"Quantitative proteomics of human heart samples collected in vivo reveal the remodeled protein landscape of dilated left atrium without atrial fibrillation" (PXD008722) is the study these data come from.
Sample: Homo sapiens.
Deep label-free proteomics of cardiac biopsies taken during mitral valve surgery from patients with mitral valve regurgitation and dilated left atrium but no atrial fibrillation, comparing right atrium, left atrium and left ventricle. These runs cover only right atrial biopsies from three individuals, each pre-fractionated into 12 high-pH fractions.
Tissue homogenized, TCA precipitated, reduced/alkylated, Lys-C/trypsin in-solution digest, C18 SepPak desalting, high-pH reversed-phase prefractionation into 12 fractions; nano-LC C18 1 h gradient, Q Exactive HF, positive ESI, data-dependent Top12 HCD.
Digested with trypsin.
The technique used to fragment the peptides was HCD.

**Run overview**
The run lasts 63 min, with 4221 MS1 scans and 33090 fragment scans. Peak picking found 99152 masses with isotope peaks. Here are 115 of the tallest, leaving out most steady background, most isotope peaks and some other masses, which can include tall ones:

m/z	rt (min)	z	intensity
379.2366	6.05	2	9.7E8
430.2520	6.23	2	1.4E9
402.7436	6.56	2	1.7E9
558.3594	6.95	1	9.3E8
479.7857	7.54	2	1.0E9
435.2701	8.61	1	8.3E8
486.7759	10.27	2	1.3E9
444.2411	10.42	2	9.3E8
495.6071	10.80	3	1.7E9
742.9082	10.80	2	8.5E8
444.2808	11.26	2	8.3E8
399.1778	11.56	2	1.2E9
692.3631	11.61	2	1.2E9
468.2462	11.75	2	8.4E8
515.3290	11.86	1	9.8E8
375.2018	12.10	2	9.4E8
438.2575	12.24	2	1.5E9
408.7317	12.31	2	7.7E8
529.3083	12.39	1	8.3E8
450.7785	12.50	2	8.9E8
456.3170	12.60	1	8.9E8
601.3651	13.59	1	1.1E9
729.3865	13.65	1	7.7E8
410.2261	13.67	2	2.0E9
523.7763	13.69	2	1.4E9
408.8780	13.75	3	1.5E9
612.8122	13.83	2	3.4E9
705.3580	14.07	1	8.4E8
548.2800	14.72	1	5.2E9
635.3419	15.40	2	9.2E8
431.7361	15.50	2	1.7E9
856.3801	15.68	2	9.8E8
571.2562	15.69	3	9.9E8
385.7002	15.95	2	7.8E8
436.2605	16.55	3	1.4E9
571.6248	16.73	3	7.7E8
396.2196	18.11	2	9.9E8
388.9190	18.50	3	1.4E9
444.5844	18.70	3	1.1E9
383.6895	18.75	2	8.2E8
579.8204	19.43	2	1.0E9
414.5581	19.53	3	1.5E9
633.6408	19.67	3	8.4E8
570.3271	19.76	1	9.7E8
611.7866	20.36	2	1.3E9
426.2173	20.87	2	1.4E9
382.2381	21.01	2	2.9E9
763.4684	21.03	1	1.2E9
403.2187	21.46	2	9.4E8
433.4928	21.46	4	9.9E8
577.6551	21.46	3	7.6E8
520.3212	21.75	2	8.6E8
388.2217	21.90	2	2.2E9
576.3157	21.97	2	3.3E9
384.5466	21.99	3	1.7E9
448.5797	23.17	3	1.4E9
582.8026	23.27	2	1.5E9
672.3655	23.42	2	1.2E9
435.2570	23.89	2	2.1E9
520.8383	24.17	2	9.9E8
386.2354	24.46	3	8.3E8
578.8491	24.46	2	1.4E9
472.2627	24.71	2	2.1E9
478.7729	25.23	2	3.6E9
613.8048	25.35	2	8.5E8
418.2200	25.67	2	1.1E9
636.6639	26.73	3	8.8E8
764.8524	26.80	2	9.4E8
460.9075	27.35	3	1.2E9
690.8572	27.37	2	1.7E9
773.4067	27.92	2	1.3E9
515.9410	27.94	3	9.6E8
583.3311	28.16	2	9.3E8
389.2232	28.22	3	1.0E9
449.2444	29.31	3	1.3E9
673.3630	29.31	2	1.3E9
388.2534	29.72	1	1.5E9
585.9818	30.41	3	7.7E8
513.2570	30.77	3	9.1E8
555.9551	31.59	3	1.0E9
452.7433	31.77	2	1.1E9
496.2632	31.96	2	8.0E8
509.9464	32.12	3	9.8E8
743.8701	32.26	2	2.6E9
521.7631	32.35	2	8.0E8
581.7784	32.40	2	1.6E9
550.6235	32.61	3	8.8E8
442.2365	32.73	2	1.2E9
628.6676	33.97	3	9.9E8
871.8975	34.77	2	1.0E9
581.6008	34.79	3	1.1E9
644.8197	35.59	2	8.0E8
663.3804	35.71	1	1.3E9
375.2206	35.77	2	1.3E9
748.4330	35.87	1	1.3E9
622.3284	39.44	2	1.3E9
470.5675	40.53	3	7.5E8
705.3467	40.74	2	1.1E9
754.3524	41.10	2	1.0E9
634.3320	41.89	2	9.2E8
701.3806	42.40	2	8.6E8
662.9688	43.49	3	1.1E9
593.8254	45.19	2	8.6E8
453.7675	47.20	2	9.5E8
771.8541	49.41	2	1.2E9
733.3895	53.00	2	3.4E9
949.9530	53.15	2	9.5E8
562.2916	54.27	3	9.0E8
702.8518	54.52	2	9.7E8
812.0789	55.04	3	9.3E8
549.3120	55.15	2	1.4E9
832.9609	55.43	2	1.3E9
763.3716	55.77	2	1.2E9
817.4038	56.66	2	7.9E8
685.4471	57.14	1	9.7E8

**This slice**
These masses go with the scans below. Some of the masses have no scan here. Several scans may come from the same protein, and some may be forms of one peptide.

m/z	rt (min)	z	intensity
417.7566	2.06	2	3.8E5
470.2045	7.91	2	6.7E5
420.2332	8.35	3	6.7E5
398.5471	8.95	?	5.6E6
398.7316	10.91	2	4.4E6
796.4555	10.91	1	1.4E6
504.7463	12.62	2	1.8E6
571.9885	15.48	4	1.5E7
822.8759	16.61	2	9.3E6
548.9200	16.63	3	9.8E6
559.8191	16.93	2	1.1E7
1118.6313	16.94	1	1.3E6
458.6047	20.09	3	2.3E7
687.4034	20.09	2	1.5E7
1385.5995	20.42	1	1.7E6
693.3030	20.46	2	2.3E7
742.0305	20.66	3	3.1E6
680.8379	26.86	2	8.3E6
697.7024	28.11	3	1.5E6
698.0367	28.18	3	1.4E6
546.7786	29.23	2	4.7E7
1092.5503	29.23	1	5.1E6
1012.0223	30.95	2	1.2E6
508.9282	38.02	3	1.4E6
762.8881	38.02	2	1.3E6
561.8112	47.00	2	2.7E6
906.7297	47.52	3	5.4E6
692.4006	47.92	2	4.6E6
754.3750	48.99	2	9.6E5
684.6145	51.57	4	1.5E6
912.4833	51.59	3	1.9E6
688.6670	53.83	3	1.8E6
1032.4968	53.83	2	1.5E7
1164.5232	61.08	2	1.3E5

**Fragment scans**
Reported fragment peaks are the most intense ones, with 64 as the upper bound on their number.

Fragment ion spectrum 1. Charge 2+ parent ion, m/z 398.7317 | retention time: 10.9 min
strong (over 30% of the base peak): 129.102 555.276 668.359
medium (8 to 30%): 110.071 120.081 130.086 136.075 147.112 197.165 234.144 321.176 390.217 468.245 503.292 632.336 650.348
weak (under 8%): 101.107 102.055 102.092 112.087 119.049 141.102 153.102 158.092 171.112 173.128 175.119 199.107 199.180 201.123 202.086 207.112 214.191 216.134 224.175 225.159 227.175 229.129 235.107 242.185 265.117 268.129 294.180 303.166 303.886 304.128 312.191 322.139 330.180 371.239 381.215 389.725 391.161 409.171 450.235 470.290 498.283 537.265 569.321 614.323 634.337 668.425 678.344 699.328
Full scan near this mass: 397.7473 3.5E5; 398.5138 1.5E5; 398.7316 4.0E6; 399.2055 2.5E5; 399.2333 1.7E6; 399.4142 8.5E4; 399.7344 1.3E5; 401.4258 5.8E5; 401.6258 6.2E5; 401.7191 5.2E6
Call: KLSFSSK, probability 0.99
Peak assignments: 101.107 is a1, 120.081 is imm F, 129.102 is y1-H2O, 130.086 is y1-NH3, 147.112 is y1, 173.128 is int. LS-CO, 201.123 is int. LS, 207.112 is int. SF-CO, 214.191 is a2, 216.134 is y2-H2O, 224.175 is b2-H2O, 225.159 is b2-NH3, 234.144 is y2, 235.107 is int. SF, 242.185 is b2, 303.166 is y3-H2O, 304.128 is int. SFS-H2O, 312.191 is b3-NH3, 321.176 is y3, 322.139 is int. SFS, 389.725 is precursor-H2O^2, 390.217 is precursor-NH3^2, 409.171 is int. SFSS, 450.235 is y4-H2O, 468.245 is y4, 537.265 is y5-H2O, 555.276 is y5, 632.336 is b6-H2O, 650.348 is b6, 668.359 is y6

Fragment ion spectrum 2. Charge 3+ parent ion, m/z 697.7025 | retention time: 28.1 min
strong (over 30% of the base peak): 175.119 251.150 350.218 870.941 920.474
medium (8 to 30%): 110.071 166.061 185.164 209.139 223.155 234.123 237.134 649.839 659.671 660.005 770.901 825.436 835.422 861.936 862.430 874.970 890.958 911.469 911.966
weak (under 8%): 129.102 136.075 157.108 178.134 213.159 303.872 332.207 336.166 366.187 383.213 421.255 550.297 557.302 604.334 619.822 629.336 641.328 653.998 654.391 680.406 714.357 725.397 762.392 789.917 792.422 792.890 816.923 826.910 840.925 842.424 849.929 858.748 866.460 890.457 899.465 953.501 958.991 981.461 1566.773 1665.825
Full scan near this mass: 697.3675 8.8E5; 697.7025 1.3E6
Call: LHVAELEPQISERPC(cam)RR as its M+1 isotope, probability 0.90
Peak assignments: 110.071 is imm H, 157.108 is y1-H2O, 175.119 is y1, 209.139 is int. HV-CO, 223.155 is a2, 237.134 is int. HV, 251.150 is b2, 332.207 is b3-H2O, 350.218 is b3, 421.255 is b4, 550.297 is b5, 557.302 is b10-NH3^2, 641.328 is y10-NH3^2, 649.839 is y10^2, 659.671 is y16^3, 660.005 is y16^3 iso1, 714.357 is y11^2, 762.392 is y12-NH3^2, 770.901 is y12^2, 792.422 is b7, 826.910 is y13-NH3^2, 835.422 is y13^2, 861.936 is y14-H2O^2, 862.430 is y14-NH3^2, 870.941 is y14^2, 911.469 is y15-H2O^2, 911.966 is y15-NH3^2, 920.474 is y15^2

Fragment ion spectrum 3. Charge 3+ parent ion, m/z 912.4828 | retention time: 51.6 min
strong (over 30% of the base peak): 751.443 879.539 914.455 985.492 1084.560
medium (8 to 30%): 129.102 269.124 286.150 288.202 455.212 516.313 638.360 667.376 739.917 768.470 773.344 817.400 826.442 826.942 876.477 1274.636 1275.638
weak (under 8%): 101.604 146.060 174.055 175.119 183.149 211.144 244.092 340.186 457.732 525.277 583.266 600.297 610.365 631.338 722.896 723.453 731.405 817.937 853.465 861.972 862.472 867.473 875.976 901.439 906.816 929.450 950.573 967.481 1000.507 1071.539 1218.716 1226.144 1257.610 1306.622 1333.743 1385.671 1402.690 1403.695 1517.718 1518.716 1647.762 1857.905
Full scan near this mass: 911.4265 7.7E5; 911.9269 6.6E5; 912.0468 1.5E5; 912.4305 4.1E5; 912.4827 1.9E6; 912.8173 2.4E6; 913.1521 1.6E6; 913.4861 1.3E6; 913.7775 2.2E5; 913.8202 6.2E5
Call: ERPAAIIKPLEDQW(kyn)VAPGEDVELR, probability 0.90
Peak assignments: 175.119 is y1, 183.149 is int. PL-CO, 211.144 is int. PL, 244.092 is int. DQ, 269.124 is b2-NH3, 286.150 is b2, 288.202 is y2, 340.186 is int. PLE, 455.212 is int. PLED, 457.732 is y8^2, 516.313 is y4, 525.277 is b5, 610.365 is a6, 631.338 is y5, 638.360 is b6, 667.376 is b12^2, 722.896 is b13-NH3^2, 723.453 is a7, 731.405 is b13^2, 751.443 is b7, 773.344 is int. PLEDQW(kyn), 817.400 is y7, 826.442 is b14^2, 875.976 is b15^2, 876.477 is b15^2 iso1, 879.539 is b8, 914.455 is y8, 967.481 is y9-H2O, 985.492 is y9, 1084.560 is y10, 1218.716 is b11, 1257.610 is y11-NH3, 1274.636 is y11, 1275.638 is y11 iso1, 1333.743 is b12, 1385.671 is y12-NH3, 1402.690 is y12, 1403.695 is y12 iso1, 1517.718 is y13, 1518.716 is y13 iso1

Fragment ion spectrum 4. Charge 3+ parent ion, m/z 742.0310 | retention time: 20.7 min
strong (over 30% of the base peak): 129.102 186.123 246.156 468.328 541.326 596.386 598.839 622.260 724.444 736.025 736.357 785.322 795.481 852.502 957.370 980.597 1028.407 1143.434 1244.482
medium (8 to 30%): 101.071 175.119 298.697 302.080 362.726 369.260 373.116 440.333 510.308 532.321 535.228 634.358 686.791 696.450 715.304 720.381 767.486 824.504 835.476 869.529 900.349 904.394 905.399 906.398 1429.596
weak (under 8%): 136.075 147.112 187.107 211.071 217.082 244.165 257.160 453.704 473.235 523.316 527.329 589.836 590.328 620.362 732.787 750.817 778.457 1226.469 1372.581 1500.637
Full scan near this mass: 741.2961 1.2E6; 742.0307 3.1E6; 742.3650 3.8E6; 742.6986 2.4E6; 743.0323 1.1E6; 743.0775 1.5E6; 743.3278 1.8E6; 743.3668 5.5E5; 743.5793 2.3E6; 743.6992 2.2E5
Call: RLVVQQAGKTDAGDYSC(cam)EAR, probability 0.99
Peak assignments: 101.071 is imm Q, 136.075 is imm Y, 175.119 is y1, 186.123 is int. GK, 217.082 is int. TD, 246.156 is y2, 257.160 is int. AGK, 298.697 is b5^2, 362.726 is b6^2, 369.260 is b3, 440.333 is a4, 468.328 is b4, 532.321 is b10-H2O^2, 535.228 is y4, 541.326 is b10^2, 589.836 is b11-H2O^2, 590.328 is b11-NH3^2, 596.386 is b5, 598.839 is b11^2, 622.260 is y5, 634.358 is b12^2, 686.791 is y12^2, 696.450 is a6, 715.304 is y13^2, 720.381 is b14^2, 724.444 is b6, 736.025 is precursor-H2O^3, 736.357 is precursor-NH3^3, 750.817 is y14^2, 767.486 is a7, 778.457 is b7-NH3, 785.322 is y6, 795.481 is b7, 824.504 is a8, 835.476 is b8-NH3, 852.502 is b8, 900.349 is y7, 957.370 is y8, 980.597 is b9, 1028.407 is y9, 1143.434 is y10, 1226.469 is y11-H2O, 1244.482 is y11, 1372.581 is y12, 1429.596 is y13, 1500.637 is y14

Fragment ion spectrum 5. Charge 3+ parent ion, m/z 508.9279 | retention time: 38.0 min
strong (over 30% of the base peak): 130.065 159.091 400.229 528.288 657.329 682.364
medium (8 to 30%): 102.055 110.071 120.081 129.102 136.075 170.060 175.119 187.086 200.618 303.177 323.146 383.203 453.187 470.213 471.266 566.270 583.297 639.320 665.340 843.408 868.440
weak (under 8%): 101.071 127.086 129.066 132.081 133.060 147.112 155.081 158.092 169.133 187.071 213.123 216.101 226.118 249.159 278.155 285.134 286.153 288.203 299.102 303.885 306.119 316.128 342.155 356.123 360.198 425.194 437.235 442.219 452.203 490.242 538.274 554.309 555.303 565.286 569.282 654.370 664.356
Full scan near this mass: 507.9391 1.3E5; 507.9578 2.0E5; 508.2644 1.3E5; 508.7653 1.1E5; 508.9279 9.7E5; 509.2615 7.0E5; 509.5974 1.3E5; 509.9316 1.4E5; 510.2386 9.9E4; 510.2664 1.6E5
Call: QGHFIVWEGAPGAR, probability 0.99
Peak assignments: 101.071 is a1, 102.055 is imm E, 110.071 is imm H, 120.081 is imm F, 127.086 is int. PG-CO, 129.066 is int. GA, 155.081 is int. PG, 158.092 is a2, 159.091 is imm W, 175.119 is y1, 187.071 is int. EG, 200.618 is y4^2, 226.118 is int. GAP, 285.134 is int. HF, 286.153 is y3-NH3, 303.177 is y3, 306.119 is b3-NH3, 316.128 is int. WE, 323.146 is b3, 342.155 is int. GHF, 383.203 is y4-NH3, 400.229 is y4, 442.219 is a4, 452.203 is b4-H2O, 453.187 is b4-NH3, 470.213 is b4, 471.266 is y5, 490.242 is b8-H2O^2, 528.288 is y6, 555.303 is a5, 565.286 is b5-H2O, 566.270 is b5-NH3, 583.297 is b5, 639.320 is y7-H2O, 654.370 is a6, 657.329 is y7, 664.356 is b6-H2O, 665.340 is b6-NH3, 682.364 is b6, 843.408 is y8, 868.440 is b7

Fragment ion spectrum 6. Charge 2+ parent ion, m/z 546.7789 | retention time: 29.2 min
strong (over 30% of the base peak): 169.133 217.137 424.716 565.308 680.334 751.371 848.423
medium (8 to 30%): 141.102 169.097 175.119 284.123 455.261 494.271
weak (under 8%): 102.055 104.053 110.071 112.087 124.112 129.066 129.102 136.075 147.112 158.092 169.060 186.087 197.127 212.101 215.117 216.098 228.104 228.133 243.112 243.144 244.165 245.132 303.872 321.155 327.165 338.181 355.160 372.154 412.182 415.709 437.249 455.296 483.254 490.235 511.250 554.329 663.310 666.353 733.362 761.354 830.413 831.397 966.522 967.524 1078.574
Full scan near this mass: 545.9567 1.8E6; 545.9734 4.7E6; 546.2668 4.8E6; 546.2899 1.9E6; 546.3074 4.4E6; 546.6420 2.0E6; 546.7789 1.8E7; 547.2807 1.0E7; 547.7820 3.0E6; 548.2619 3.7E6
Call: LMPADAGVYR, probability 0.99
Peak assignments: 104.053 is imm M, 112.087 is imm R-NH3, 129.066 is int. AG, 136.075 is imm Y, 141.102 is int. PA-CO, 158.092 is y1-NH3, 169.097 is int. PA, 175.119 is y1, 217.137 is a2, 228.133 is int. AGV, 245.132 is b2, 284.123 is int. PAD, 321.155 is y2-NH3, 338.181 is y2, 355.160 is int. PADA, 412.182 is int. PADAG, 415.709 is y8-H2O^2, 424.716 is y8^2, 437.249 is y3, 490.235 is y9^2, 494.271 is y4, 511.250 is int. PADAGV, 565.308 is y5, 663.310 is y6-NH3, 680.334 is y6, 733.362 is y7-H2O, 751.371 is y7, 830.413 is y8-H2O, 831.397 is y8-NH3, 848.423 is y8

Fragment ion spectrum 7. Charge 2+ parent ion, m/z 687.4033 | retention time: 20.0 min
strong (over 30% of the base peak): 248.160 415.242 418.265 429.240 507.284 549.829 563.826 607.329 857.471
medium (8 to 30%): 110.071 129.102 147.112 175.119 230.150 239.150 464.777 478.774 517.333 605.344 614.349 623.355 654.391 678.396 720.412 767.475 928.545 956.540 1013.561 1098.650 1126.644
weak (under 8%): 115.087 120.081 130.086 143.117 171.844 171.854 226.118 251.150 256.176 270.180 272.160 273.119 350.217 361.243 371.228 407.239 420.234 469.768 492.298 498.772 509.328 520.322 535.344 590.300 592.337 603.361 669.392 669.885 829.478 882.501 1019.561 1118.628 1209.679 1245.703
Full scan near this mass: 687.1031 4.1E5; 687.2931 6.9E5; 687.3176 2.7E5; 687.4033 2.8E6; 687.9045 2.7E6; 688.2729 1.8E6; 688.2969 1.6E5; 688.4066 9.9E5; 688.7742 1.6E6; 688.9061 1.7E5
Call: VRVHDLHVGITK, probability 0.99
Peak assignments: 110.071 is imm H, 129.102 is y1-H2O, 130.086 is y1-NH3, 147.112 is y1, 230.150 is y2-H2O, 239.150 is b2-NH3, 248.160 is y2, 251.150 is int. LH, 256.176 is b2, 270.180 is int. VGI, 272.160 is int. GIT, 350.217 is int. LHV, 361.243 is y3, 371.228 is int. VGIT, 407.239 is int. LHVG, 418.265 is y4, 420.234 is b7-H2O^2, 429.240 is b7^2, 469.768 is b8-H2O^2, 478.774 is b8^2, 492.298 is b4, 498.772 is b9-NH3^2, 507.284 is b9^2, 517.333 is y5, 563.826 is b10^2, 590.300 is b5-NH3, 605.344 is b11-H2O^2, 607.329 is b5, 614.349 is b11^2, 654.391 is y6, 678.396 is precursor-H2O^2, 720.412 is b6, 767.475 is y7, 829.478 is a7, 857.471 is b7, 882.501 is y8, 928.545 is a8, 956.540 is b8, 1013.561 is b9, 1019.561 is y9, 1098.650 is a10, 1118.628 is y10, 1126.644 is b10, 1209.679 is b11-H2O

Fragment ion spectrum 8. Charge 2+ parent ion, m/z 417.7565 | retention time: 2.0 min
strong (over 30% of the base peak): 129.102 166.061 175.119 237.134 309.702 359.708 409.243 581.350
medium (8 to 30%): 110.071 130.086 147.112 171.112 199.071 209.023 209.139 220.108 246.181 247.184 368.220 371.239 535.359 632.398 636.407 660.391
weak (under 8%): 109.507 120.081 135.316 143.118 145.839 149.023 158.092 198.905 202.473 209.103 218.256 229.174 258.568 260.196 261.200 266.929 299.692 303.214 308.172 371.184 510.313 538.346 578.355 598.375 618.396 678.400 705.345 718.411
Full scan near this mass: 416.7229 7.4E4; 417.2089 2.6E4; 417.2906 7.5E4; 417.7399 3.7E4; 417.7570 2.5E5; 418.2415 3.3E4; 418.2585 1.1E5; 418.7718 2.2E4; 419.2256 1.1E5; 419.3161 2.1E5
Call: VHARPVR, probability 0.95
Peak assignments: 110.071 is imm H, 158.092 is y1-NH3, 175.119 is y1, 209.103 is int. HA, 209.139 is a2, 237.134 is b2, 299.692 is y5^2, 308.172 is b3, 359.708 is y6-NH3^2, 368.220 is y6^2, 371.239 is y3, 409.243 is precursor-NH3^2, 510.313 is y4-NH3, 581.350 is y5-NH3, 598.375 is y5, 632.398 is a6, 660.391 is b6, 718.411 is y6-NH3

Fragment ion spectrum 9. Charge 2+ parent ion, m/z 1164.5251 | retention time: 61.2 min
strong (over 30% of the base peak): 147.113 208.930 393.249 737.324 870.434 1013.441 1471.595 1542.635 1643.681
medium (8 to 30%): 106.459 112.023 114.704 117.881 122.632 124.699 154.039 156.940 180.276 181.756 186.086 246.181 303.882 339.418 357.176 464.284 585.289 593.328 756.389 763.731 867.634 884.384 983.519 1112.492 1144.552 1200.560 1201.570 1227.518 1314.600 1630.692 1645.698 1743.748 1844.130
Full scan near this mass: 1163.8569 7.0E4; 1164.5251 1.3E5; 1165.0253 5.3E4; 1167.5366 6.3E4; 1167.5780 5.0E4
Call: GLVDAEVTADEDVEFSC(cam)EVSR as its M+1 isotope, probability 0.90
Peak assignments: 585.289 is b6, 737.324 is y6, 884.384 is y7, 1013.441 is y8, 1112.492 is y9, 1227.518 is y10, 1314.600 is b13, 1471.595 is y12, 1542.635 is y13, 1643.681 is y14

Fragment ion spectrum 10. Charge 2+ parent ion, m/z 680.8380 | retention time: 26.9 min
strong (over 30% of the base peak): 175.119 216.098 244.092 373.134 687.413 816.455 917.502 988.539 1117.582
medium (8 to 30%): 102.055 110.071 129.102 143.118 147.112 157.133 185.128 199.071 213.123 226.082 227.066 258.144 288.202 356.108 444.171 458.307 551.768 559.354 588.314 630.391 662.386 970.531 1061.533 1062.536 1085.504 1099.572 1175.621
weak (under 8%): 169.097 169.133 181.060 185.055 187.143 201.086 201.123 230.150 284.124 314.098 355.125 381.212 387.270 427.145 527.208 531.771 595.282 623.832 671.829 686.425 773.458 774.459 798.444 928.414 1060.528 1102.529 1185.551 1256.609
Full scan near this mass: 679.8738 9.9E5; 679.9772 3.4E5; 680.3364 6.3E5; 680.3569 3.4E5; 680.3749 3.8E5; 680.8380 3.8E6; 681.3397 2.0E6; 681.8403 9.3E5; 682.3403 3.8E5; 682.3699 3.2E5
Call: NEEATEGATAVLR, probability 0.99
Peak assignments: 102.055 is imm E, 175.119 is y1, 201.086 is int. EA, 216.098 is a2, 226.082 is b2-H2O, 227.066 is b2-NH3, 244.092 is b2, 288.202 is y2, 355.125 is b3-H2O, 356.108 is b3-NH3, 373.134 is b3, 387.270 is y3, 427.145 is b4-NH3, 444.171 is b4, 458.307 is y4, 527.208 is b5-H2O, 559.354 is y5, 630.391 is y6, 671.829 is precursor-H2O^2, 687.413 is y7, 798.444 is y8-H2O, 816.455 is y8, 917.502 is y9, 970.531 is y10-H2O, 988.539 is y10, 1099.572 is y11-H2O, 1117.582 is y11

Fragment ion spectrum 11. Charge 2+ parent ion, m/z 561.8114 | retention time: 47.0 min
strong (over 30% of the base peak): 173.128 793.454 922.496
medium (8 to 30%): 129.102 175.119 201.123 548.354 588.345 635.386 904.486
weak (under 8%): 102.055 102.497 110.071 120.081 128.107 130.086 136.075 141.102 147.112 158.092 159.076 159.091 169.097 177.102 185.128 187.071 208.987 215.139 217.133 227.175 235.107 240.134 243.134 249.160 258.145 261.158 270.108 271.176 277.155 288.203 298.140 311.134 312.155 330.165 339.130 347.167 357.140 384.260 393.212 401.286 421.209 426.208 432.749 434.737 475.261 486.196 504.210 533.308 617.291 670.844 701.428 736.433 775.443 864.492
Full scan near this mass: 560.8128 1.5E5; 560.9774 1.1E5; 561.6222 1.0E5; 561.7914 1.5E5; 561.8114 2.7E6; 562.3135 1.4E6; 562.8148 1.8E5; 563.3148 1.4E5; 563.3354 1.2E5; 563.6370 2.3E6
Call: SLEGTSFLLR, probability 0.99
Peak assignments: 102.055 is imm E, 120.081 is imm F, 158.092 is y1-NH3, 159.076 is int. GT, 173.128 is a2, 175.119 is y1, 187.071 is int. EG, 201.123 is b2, 215.139 is int. LE-CO, 227.175 is int. LL, 235.107 is int. SF, 243.134 is int. LE, 261.158 is int. FL, 271.176 is y2-NH3, 288.203 is y2, 312.155 is b3-H2O, 330.165 is b3, 384.260 is y3-NH3, 401.286 is y3, 548.354 is y4, 635.386 is y5, 736.433 is y6, 775.443 is y7-H2O, 793.454 is y7, 904.486 is y8-H2O, 922.496 is y8

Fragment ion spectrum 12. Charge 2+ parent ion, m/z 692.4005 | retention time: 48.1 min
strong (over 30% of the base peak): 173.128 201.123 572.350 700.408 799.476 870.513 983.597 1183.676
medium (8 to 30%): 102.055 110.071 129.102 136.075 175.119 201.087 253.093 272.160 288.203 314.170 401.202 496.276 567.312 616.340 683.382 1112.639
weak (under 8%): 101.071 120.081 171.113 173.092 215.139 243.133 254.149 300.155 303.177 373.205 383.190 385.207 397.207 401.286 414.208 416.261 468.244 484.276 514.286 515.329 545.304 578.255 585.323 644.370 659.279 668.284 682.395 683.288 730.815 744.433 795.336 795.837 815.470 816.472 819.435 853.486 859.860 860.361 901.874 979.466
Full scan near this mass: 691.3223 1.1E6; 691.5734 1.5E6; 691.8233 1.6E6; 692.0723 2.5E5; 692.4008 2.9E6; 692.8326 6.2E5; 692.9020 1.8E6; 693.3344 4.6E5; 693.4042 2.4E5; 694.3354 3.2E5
Call: TVAELAVQGNLLR, probability 0.99
Peak assignments: 101.071 is imm Q, 102.055 is imm E, 171.113 is int. VA, 173.092 is int. AE-CO, 173.128 is a2, 175.119 is y1, 201.087 is int. AE, 201.123 is b2, 215.139 is int. EL-CO, 243.133 is int. EL, 254.149 is b3-H2O, 272.160 is b3, 288.203 is y2, 300.155 is int. VAE, 314.170 is int. AEL, 373.205 is a4, 383.190 is b4-H2O, 385.207 is int. AELA, 401.202 is b4, 401.286 is y3, 496.276 is b5-H2O, 514.286 is b5, 515.329 is y4, 567.312 is b6-H2O, 572.350 is y5, 585.323 is b6, 683.382 is y6-NH3, 700.408 is y6, 799.476 is y7, 853.486 is y8-NH3, 870.513 is y8, 983.597 is y9, 1112.639 is y10, 1183.676 is y11

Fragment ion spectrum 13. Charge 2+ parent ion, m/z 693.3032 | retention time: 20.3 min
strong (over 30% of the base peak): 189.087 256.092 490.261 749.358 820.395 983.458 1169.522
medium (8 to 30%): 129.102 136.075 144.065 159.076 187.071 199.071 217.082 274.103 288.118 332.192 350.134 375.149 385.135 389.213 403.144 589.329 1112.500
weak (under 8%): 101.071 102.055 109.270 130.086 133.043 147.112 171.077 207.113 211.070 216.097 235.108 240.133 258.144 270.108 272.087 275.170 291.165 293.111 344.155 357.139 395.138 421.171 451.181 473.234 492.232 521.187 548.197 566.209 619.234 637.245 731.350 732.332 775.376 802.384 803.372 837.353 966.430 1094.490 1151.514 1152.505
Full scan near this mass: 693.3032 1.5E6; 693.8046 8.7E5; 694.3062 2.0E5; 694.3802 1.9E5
Call: DTGEYAC(cam)VTGGQK, probability 0.99
Peak assignments: 101.071 is imm Q, 102.055 is imm E, 129.102 is y1-H2O, 130.086 is y1-NH3, 133.043 is imm C(cam), 136.075 is imm Y, 147.112 is y1, 159.076 is int. TG, 187.071 is int. GE, 189.087 is a2, 199.071 is b2-H2O, 207.113 is int. YA-CO, 216.097 is int. TGG, 217.082 is b2, 235.108 is int. YA, 256.092 is b3-H2O, 258.144 is y2-NH3, 270.108 is int. TGE-H2O, 274.103 is b3, 275.170 is y2, 288.118 is int. TGE, 293.111 is int. EY, 332.192 is y3, 344.155 is int. TGGQ, 350.134 is int. GEY, 375.149 is a4, 385.135 is b4-H2O, 389.213 is y4, 395.138 is int. YAC(cam), 403.144 is b4, 421.171 is int. GEYA, 451.181 is int. TGEY, 473.234 is y5-NH3, 490.261 is y5, 492.232 is y9^2, 548.197 is b5-H2O, 566.209 is b5, 589.329 is y6, 619.234 is b6-H2O, 637.245 is b6, 731.350 is y7-H2O, 732.332 is y7-NH3, 749.358 is y7, 802.384 is y8-H2O, 803.372 is y8-NH3, 820.395 is y8, 966.430 is y9-NH3, 983.458 is y9, 1094.490 is y10-H2O, 1112.500 is y10, 1151.514 is y11-H2O, 1152.505 is y11-NH3, 1169.522 is y11

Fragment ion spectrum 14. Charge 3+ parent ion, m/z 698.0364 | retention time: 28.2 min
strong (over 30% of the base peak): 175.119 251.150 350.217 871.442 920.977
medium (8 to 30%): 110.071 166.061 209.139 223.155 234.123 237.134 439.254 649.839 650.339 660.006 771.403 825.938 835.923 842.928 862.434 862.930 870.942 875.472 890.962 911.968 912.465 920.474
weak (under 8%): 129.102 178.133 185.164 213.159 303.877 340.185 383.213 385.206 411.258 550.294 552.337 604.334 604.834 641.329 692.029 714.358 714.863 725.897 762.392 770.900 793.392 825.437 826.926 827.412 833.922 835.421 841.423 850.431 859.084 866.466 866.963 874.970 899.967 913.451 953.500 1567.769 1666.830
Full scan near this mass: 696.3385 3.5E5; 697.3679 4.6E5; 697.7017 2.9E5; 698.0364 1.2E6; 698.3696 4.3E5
Call: LHVAELEPQISERPC(cam)RR as its M+2 isotope, probability 0.90
Peak assignments: 110.071 is imm H, 175.119 is y1, 209.139 is int. HV-CO, 223.155 is a2, 237.134 is int. HV, 251.150 is b2, 340.185 is int. LEP, 350.217 is b3, 550.294 is b5, 641.329 is y10-NH3^2, 649.839 is y10^2, 650.339 is y10^2 iso1, 714.358 is y11^2, 714.863 is y11^2 iso1, 762.392 is y12-NH3^2, 770.900 is y12^2, 771.403 is y12^2 iso1, 835.421 is y13^2, 835.923 is y13^2 iso1, 862.434 is y14-NH3^2, 862.930 is y14-NH3^2 iso1, 870.942 is y14^2, 871.442 is b15-H2O^2, 911.968 is y15-NH3^2, 912.465 is y15-NH3^2 iso1, 920.474 is y15^2, 920.977 is y15^2 iso1

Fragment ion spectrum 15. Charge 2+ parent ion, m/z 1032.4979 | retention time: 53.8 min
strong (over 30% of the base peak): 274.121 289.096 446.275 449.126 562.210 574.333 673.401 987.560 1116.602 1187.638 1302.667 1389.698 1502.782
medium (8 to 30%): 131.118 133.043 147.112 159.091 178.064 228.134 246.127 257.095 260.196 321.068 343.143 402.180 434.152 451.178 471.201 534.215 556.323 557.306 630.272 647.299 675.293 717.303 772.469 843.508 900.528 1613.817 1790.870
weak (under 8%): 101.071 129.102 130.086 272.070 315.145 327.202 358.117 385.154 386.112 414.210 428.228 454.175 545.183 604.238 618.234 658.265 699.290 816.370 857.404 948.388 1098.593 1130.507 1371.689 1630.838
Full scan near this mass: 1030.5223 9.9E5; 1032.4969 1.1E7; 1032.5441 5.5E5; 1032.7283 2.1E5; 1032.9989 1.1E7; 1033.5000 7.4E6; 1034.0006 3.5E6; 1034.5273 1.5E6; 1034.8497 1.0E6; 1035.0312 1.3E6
Call: LC(cam)C(cam)QLSDAESGAVVQWLK, probability 0.99
Peak assignments: 101.071 is imm Q, 129.102 is y1-H2O, 130.086 is y1-NH3, 133.043 is imm C(cam), 147.112 is y1, 159.091 is imm W, 228.134 is int. VQ, 246.127 is a2, 260.196 is y2, 274.121 is b2, 289.096 is int. C(cam)Q, 315.145 is int. QW, 321.068 is int. C(cam)C(cam), 327.202 is int. VVQ, 402.180 is int. C(cam)QL, 414.210 is int. VQW, 428.228 is int. QWL, 434.152 is b3, 446.275 is y3, 449.126 is int. C(cam)C(cam)Q, 534.215 is a4, 545.183 is b4-NH3, 556.323 is y4-H2O, 557.306 is y4-NH3, 562.210 is b4, 574.333 is y4, 647.299 is a5, 658.265 is b5-NH3, 673.401 is y5, 675.293 is b5, 772.469 is y6, 843.508 is y7, 900.528 is y8, 948.388 is b8, 987.560 is y9, 1098.593 is y10-H2O, 1116.602 is y10, 1187.638 is y11, 1302.667 is y12, 1371.689 is y13-H2O, 1389.698 is y13, 1502.782 is y14, 1613.817 is y15-NH3, 1630.838 is y15, 1790.870 is y16

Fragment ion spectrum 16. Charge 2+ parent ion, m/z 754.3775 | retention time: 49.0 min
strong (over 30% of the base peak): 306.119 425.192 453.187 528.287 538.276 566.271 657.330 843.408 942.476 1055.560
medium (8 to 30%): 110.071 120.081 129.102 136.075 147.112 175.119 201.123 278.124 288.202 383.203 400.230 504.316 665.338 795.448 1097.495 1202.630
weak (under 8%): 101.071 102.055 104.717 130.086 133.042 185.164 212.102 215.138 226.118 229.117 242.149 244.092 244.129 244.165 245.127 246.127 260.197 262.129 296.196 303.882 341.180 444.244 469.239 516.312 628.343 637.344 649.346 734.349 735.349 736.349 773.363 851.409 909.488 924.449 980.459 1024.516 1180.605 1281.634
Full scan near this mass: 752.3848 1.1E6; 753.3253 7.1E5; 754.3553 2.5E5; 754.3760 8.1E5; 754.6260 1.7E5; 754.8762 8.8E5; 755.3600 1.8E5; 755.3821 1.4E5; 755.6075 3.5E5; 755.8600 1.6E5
Compared with scan 5, this peptide measures about 17.02 Da lighter. Shared peaks include scan 5's y1, y4, y6, y7 and y8. Shifted by that mass: scan 5's b3 to 306.119, b4 to 453.187, b5 to 566.271, b6 to 665.338.
Call: (pyro)-QGHFIVWEGAPGAR, probability 0.99
Peak assignments: 101.071 is imm Q, 102.055 is imm E, 110.071 is imm H, 120.081 is imm F, 175.119 is y1, 226.118 is int. GAP, 278.124 is a3, 306.119 is b3, 383.203 is y4-NH3, 400.230 is y4, 425.192 is a4, 453.187 is b4, 528.287 is y6, 538.276 is a5, 566.271 is b5, 637.344 is a6, 657.330 is y7, 665.338 is b6, 843.408 is y8, 942.476 is y9, 980.459 is b8, 1055.560 is y10, 1202.630 is y11

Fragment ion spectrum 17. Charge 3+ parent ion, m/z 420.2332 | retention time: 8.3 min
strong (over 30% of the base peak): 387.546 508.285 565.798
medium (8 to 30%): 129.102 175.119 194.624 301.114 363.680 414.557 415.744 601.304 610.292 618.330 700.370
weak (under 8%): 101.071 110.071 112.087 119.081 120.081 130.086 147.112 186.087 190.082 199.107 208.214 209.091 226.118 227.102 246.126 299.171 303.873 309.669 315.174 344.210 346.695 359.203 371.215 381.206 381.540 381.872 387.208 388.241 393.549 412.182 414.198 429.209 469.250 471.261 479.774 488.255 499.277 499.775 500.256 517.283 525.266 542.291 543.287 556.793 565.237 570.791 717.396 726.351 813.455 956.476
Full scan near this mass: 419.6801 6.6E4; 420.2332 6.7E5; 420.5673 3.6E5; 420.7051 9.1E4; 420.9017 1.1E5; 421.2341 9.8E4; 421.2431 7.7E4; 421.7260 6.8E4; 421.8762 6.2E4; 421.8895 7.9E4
Call: KDGQLVTEGRR, probability 0.99
Peak assignments: 101.071 is imm Q, 112.087 is imm R-NH3, 175.119 is y1, 186.087 is int. GQ, 194.624 is y3^2, 226.118 is b2-H2O, 227.102 is b2-NH3, 299.171 is int. GQL, 301.114 is int. DGQ, 309.669 is y5^2, 359.203 is y6^2, 371.215 is y3-NH3, 388.241 is y3, 412.182 is b4-NH3, 414.198 is int. DGQL, 414.557 is precursor-NH3^3, 415.744 is y7^2, 429.209 is b4, 471.261 is y8-NH3^2, 479.774 is y8^2, 499.277 is y4-H2O, 499.775 is y9-NH3^2, 500.256 is y4-NH3, 508.285 is y9^2, 517.283 is y4, 525.266 is b5-NH3, 542.291 is b5, 556.793 is y10-H2O^2, 565.798 is y10^2, 601.304 is y5-NH3, 618.330 is y5, 700.370 is y6-NH3, 717.396 is y6, 813.455 is y7-NH3

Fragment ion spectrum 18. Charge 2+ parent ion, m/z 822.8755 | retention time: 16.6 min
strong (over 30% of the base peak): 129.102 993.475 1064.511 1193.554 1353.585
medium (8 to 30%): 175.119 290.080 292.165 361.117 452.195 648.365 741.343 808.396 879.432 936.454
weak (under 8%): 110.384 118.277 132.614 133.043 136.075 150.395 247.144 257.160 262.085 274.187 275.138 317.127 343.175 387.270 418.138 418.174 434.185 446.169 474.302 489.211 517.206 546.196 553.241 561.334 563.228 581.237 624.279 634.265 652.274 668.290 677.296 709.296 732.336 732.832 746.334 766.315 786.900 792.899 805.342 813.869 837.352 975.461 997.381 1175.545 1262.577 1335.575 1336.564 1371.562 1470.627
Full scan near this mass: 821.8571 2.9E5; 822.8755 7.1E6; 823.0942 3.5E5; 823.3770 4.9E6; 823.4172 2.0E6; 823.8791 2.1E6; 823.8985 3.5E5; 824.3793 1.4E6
Call: YKC(cam)EAGGAC(cam)SSSIVR, probability 0.99
Peak assignments: 133.043 is imm C(cam), 136.075 is imm Y, 175.119 is y1, 257.160 is y2-NH3, 262.085 is int. C(cam)E-CO, 274.187 is y2, 275.138 is b2-NH3, 290.080 is int. C(cam)E, 292.165 is b2, 361.117 is int. C(cam)EA, 387.270 is y3, 418.138 is int. C(cam)EAG, 418.174 is int. KC(cam)E, 434.185 is b3-H2O, 452.195 is b3, 474.302 is y4, 489.211 is int. KC(cam)EA, 553.241 is a4, 561.334 is y5, 563.228 is b4-H2O, 581.237 is b4, 624.279 is a5, 634.265 is b5-H2O, 648.365 is y6, 652.274 is b5, 668.290 is y13-H2O^2, 677.296 is y13^2, 709.296 is b6, 732.336 is y14-H2O^2, 732.832 is y14-NH3^2, 741.343 is y14^2, 766.315 is b7, 808.396 is y7, 813.869 is precursor-H2O^2, 837.352 is b8, 879.432 is y8, 936.454 is y9, 975.461 is y10-H2O, 993.475 is y10, 997.381 is b9, 1064.511 is y11, 1175.545 is y12-H2O, 1193.554 is y12, 1335.575 is y13-H2O, 1336.564 is y13-NH3, 1353.585 is y13, 1371.562 is b13, 1470.627 is b14

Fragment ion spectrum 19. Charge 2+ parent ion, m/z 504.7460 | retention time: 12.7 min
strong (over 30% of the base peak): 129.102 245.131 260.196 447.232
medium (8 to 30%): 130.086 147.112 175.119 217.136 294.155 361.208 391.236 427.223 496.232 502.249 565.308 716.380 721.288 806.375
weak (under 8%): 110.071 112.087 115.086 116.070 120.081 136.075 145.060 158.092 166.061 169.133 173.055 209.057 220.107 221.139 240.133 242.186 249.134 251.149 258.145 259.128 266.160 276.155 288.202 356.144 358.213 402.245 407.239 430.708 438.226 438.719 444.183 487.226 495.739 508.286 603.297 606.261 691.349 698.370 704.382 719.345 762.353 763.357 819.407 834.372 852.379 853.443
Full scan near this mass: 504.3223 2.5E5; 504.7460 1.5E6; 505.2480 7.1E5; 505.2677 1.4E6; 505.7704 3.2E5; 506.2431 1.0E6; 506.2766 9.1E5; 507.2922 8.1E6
Call: DGDRYNLR, probability 0.99
Peak assignments: 112.087 is imm R-NH3, 136.075 is imm Y, 145.060 is a2, 158.092 is y1-NH3, 173.055 is b2, 175.119 is y1, 288.202 is y2, 361.208 is y5^2, 402.245 is y3, 438.226 is y7-H2O^2, 438.719 is y7-NH3^2, 444.183 is b4, 447.232 is y7^2, 495.739 is precursor-H2O^2, 496.232 is precursor-NH3^2, 565.308 is y4, 704.382 is y5-NH3, 721.288 is b6, 806.375 is a7, 819.407 is y6-NH3, 834.372 is b7

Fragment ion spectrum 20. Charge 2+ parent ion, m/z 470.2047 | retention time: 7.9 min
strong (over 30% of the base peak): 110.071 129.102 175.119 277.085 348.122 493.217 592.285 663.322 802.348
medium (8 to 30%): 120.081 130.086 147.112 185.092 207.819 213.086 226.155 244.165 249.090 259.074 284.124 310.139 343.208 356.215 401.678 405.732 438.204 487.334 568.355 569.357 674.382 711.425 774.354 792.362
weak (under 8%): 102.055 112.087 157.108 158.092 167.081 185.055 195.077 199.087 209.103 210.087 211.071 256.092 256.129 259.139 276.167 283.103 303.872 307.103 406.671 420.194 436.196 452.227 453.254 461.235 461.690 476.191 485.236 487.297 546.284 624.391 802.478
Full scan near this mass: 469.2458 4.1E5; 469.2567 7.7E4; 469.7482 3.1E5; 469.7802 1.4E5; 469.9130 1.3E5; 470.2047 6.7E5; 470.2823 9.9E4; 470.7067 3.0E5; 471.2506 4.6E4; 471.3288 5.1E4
Call: M(ox)EAVGC(cam)TR, probability 0.99
Peak assignments: 102.055 is imm E, 112.087 is imm R-NH3, 157.108 is y1-H2O, 158.092 is y1-NH3, 175.119 is y1, 213.086 is b2-CH4SO, 249.090 is a2, 259.074 is b2-H2O, 259.139 is y2-NH3, 276.167 is y2, 277.085 is b2, 284.124 is b3-CH4SO, 348.122 is b3, 436.196 is y3, 438.204 is precursor-CH4SO^2, 461.690 is precursor-NH3^2, 476.191 is y4-NH3, 493.217 is y4, 592.285 is y5, 663.322 is y6, 774.354 is y7-H2O, 792.362 is y7

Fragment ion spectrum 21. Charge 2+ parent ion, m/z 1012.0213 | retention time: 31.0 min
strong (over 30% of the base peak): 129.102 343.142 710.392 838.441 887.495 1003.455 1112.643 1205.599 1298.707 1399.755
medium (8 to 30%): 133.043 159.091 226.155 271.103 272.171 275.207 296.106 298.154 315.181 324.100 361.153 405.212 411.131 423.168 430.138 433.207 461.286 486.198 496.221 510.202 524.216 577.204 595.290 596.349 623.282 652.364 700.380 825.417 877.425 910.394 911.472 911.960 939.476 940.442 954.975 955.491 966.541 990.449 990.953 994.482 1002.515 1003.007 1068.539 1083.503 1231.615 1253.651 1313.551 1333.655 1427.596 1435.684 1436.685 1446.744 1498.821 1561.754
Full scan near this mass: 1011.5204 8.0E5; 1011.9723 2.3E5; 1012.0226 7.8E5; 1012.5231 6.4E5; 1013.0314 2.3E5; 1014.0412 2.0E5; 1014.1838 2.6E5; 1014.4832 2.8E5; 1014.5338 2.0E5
Call: LSC(cam)YVTGEPKPETVWKK as its M+1 isotope, probability 0.99
Peak assignments: 129.102 is y1-H2O, 133.043 is imm C(cam), 159.091 is imm W, 226.155 is int. PK, 275.207 is y2, 296.106 is int. C(cam)Y-CO, 315.181 is int. WK, 324.100 is int. C(cam)Y, 343.142 is b3-H2O, 361.153 is b3, 411.131 is int. SC(cam)Y, 423.168 is int. C(cam)YV, 461.286 is y3, 496.221 is a4, 510.202 is int. SC(cam)YV, 524.216 is b4, 595.290 is a5, 623.282 is b5, 652.364 is int. PKPETV, 700.380 is y12^2, 887.495 is y7, 910.394 is b8, 954.975 is y16^2, 1002.515 is precursor-H2O^2, 1003.007 is precursor-NH3^2, 1112.643 is y9, 1298.707 is y11, 1399.755 is y12, 1498.821 is y13, 1561.754 is b14

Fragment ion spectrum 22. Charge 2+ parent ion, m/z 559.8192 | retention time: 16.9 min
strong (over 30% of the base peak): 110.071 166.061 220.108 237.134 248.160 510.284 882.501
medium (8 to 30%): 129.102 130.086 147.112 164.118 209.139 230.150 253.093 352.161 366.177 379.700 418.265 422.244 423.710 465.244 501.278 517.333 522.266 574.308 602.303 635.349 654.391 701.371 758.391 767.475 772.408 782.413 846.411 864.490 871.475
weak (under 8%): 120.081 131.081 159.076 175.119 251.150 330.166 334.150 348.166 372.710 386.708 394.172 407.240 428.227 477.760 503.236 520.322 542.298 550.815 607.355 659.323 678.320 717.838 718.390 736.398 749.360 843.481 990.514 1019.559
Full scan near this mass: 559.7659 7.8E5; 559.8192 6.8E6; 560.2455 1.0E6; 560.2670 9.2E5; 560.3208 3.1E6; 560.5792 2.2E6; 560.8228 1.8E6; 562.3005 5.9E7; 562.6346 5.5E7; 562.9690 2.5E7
Against scan 7, the neutral mass is about 255.17 Da lighter. The peaks in common include scan 7's y1, y2, y4, y5, y6, y7, y8 and y9. Moved by the same mass: that scan's b4 to 237.134 (b2 here), b5 to 352.161 (b3 here), b6 to 465.244 (b4 here), b7 to 602.303 (b5 here), b8 to 701.371 (b6 here).
Call: VHDLHVGITK, probability 0.99
Peak assignments: 110.071 is imm H, 129.102 is y1-H2O, 130.086 is y1-NH3, 147.112 is y1, 209.139 is a2, 230.150 is y2-H2O, 237.134 is b2, 248.160 is y2, 251.150 is int. LH, 253.093 is int. HD, 334.150 is b3-H2O, 352.161 is b3, 366.177 is int. HDL, 379.700 is b7^2, 407.240 is int. LHVG, 418.265 is y4, 465.244 is b4, 477.760 is b9-H2O^2, 501.278 is y9-H2O^2, 503.236 is int. HDLH, 510.284 is y9^2, 517.333 is y5, 550.815 is precursor-H2O^2, 574.308 is a5, 602.303 is b5, 654.391 is y6, 701.371 is b6, 758.391 is b7, 767.475 is y7, 843.481 is a8, 864.490 is y8-H2O, 871.475 is b8, 882.501 is y8, 1019.559 is y9

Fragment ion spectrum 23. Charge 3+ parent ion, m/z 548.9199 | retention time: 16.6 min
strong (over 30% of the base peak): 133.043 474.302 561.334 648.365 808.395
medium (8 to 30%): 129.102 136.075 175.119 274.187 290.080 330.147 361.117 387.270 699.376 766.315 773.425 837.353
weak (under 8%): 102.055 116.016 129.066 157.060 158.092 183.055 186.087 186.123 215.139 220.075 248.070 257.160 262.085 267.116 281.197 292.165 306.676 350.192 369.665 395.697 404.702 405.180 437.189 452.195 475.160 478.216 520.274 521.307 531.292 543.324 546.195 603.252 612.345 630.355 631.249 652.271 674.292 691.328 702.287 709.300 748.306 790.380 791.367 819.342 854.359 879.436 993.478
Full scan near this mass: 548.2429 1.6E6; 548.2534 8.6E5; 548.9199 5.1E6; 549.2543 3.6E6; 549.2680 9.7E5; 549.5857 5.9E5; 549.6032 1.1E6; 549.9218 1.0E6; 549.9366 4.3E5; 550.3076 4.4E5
Same neutral mass as scan 18, at another charge and at about the same time. The peaks in common include that scan's y2, y3, y4, y5, y6, y7, y8 and y10.
Call: YKC(cam)EAGGAC(cam)SSSIVR, probability 0.95
Peak assignments: 102.055 is imm E, 129.066 is int. AG, 133.043 is imm C(cam), 136.075 is imm Y, 158.092 is y1-NH3, 175.119 is y1, 186.087 is int. AGG, 220.075 is int. C(cam)S-CO, 248.070 is int. C(cam)S, 257.160 is y2-NH3, 262.085 is int. C(cam)E-CO, 274.187 is y2, 290.080 is int. C(cam)E, 292.165 is b2, 361.117 is int. C(cam)EA, 387.270 is y3, 395.697 is y7-H2O^2, 404.702 is y7^2, 452.195 is b3, 474.302 is y4, 543.324 is y5-H2O, 561.334 is y5, 630.355 is y6-H2O, 648.365 is y6, 652.271 is b5, 709.300 is b6, 748.306 is b7-H2O, 766.315 is b7, 790.380 is y7-H2O, 791.367 is y7-NH3, 808.395 is y7, 819.342 is b8-H2O, 837.353 is b8, 879.436 is y8, 993.478 is y10

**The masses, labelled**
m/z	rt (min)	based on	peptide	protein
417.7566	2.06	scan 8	VHARPVR	OBSCN
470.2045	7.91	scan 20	M(ox)EAVGC(cam)TR	OBSCN
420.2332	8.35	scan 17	KDGQLVTEGRR	OBSCN
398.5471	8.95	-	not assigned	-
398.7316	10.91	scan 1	KLSFSSK	OBSCN
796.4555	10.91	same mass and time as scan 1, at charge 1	KLSFSSK	OBSCN
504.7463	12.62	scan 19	DGDRYNLR	a variant or close relative of OBSCN
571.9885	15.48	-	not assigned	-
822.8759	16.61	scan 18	YKC(cam)EAGGAC(cam)SSSIVR	OBSCN
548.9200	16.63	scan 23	YKC(cam)EAGGAC(cam)SSSIVR	OBSCN
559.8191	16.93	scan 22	VHDLHVGITK	OBSCN
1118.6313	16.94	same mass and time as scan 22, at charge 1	VHDLHVGITK	OBSCN
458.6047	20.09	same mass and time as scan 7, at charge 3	VRVHDLHVGITK	OBSCN
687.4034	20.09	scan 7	VRVHDLHVGITK	OBSCN
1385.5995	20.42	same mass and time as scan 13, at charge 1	DTGEYAC(cam)VTGGQK	OBSCN
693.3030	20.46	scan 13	DTGEYAC(cam)VTGGQK	OBSCN
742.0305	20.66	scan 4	RLVVQQAGKTDAGDYSC(cam)EAR	OBSCN
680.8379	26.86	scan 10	NEEATEGATAVLR	OBSCN
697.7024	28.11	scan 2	LHVAELEPQISERPC(cam)RR as its M+1 isotope	OBSCN
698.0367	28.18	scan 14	LHVAELEPQISERPC(cam)RR as its M+2 isotope	OBSCN
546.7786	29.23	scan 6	LMPADAGVYR	OBSCN
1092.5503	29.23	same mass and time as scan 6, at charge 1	LMPADAGVYR	OBSCN
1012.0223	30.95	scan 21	LSC(cam)YVTGEPKPETVWKK as its M+1 isotope	OBSCN
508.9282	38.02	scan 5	QGHFIVWEGAPGAR	OBSCN
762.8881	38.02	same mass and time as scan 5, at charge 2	QGHFIVWEGAPGAR	OBSCN
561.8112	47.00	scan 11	SLEGTSFLLR	a variant or close relative of OBSCN
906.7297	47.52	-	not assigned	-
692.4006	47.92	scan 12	TVAELAVQGNLLR	OBSCN
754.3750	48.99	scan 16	(pyro)-QGHFIVWEGAPGAR	OBSCN
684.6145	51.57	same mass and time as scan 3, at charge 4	ERPAAIIKPLEDQW(kyn)VAPGEDVELR	OBSCN
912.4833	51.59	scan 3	ERPAAIIKPLEDQW(kyn)VAPGEDVELR	OBSCN
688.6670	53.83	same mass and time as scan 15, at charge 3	LC(cam)C(cam)QLSDAESGAVVQWLK	OBSCN
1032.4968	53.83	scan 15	LC(cam)C(cam)QLSDAESGAVVQWLK	OBSCN
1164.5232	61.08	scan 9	GLVDAEVTADEDVEFSC(cam)EVSR as its M+1 isotope	OBSCN

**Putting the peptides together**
- Scans 1, 2, 3, 4, 5, 6, 7, 8, 9, 10, 11, 12, 13, 14, 15, 16, 17, 18, 19, 20, 21, 22 and 23: 20 peptides of Obscurin (OBSCN, Q5VST9) or of its close relatives.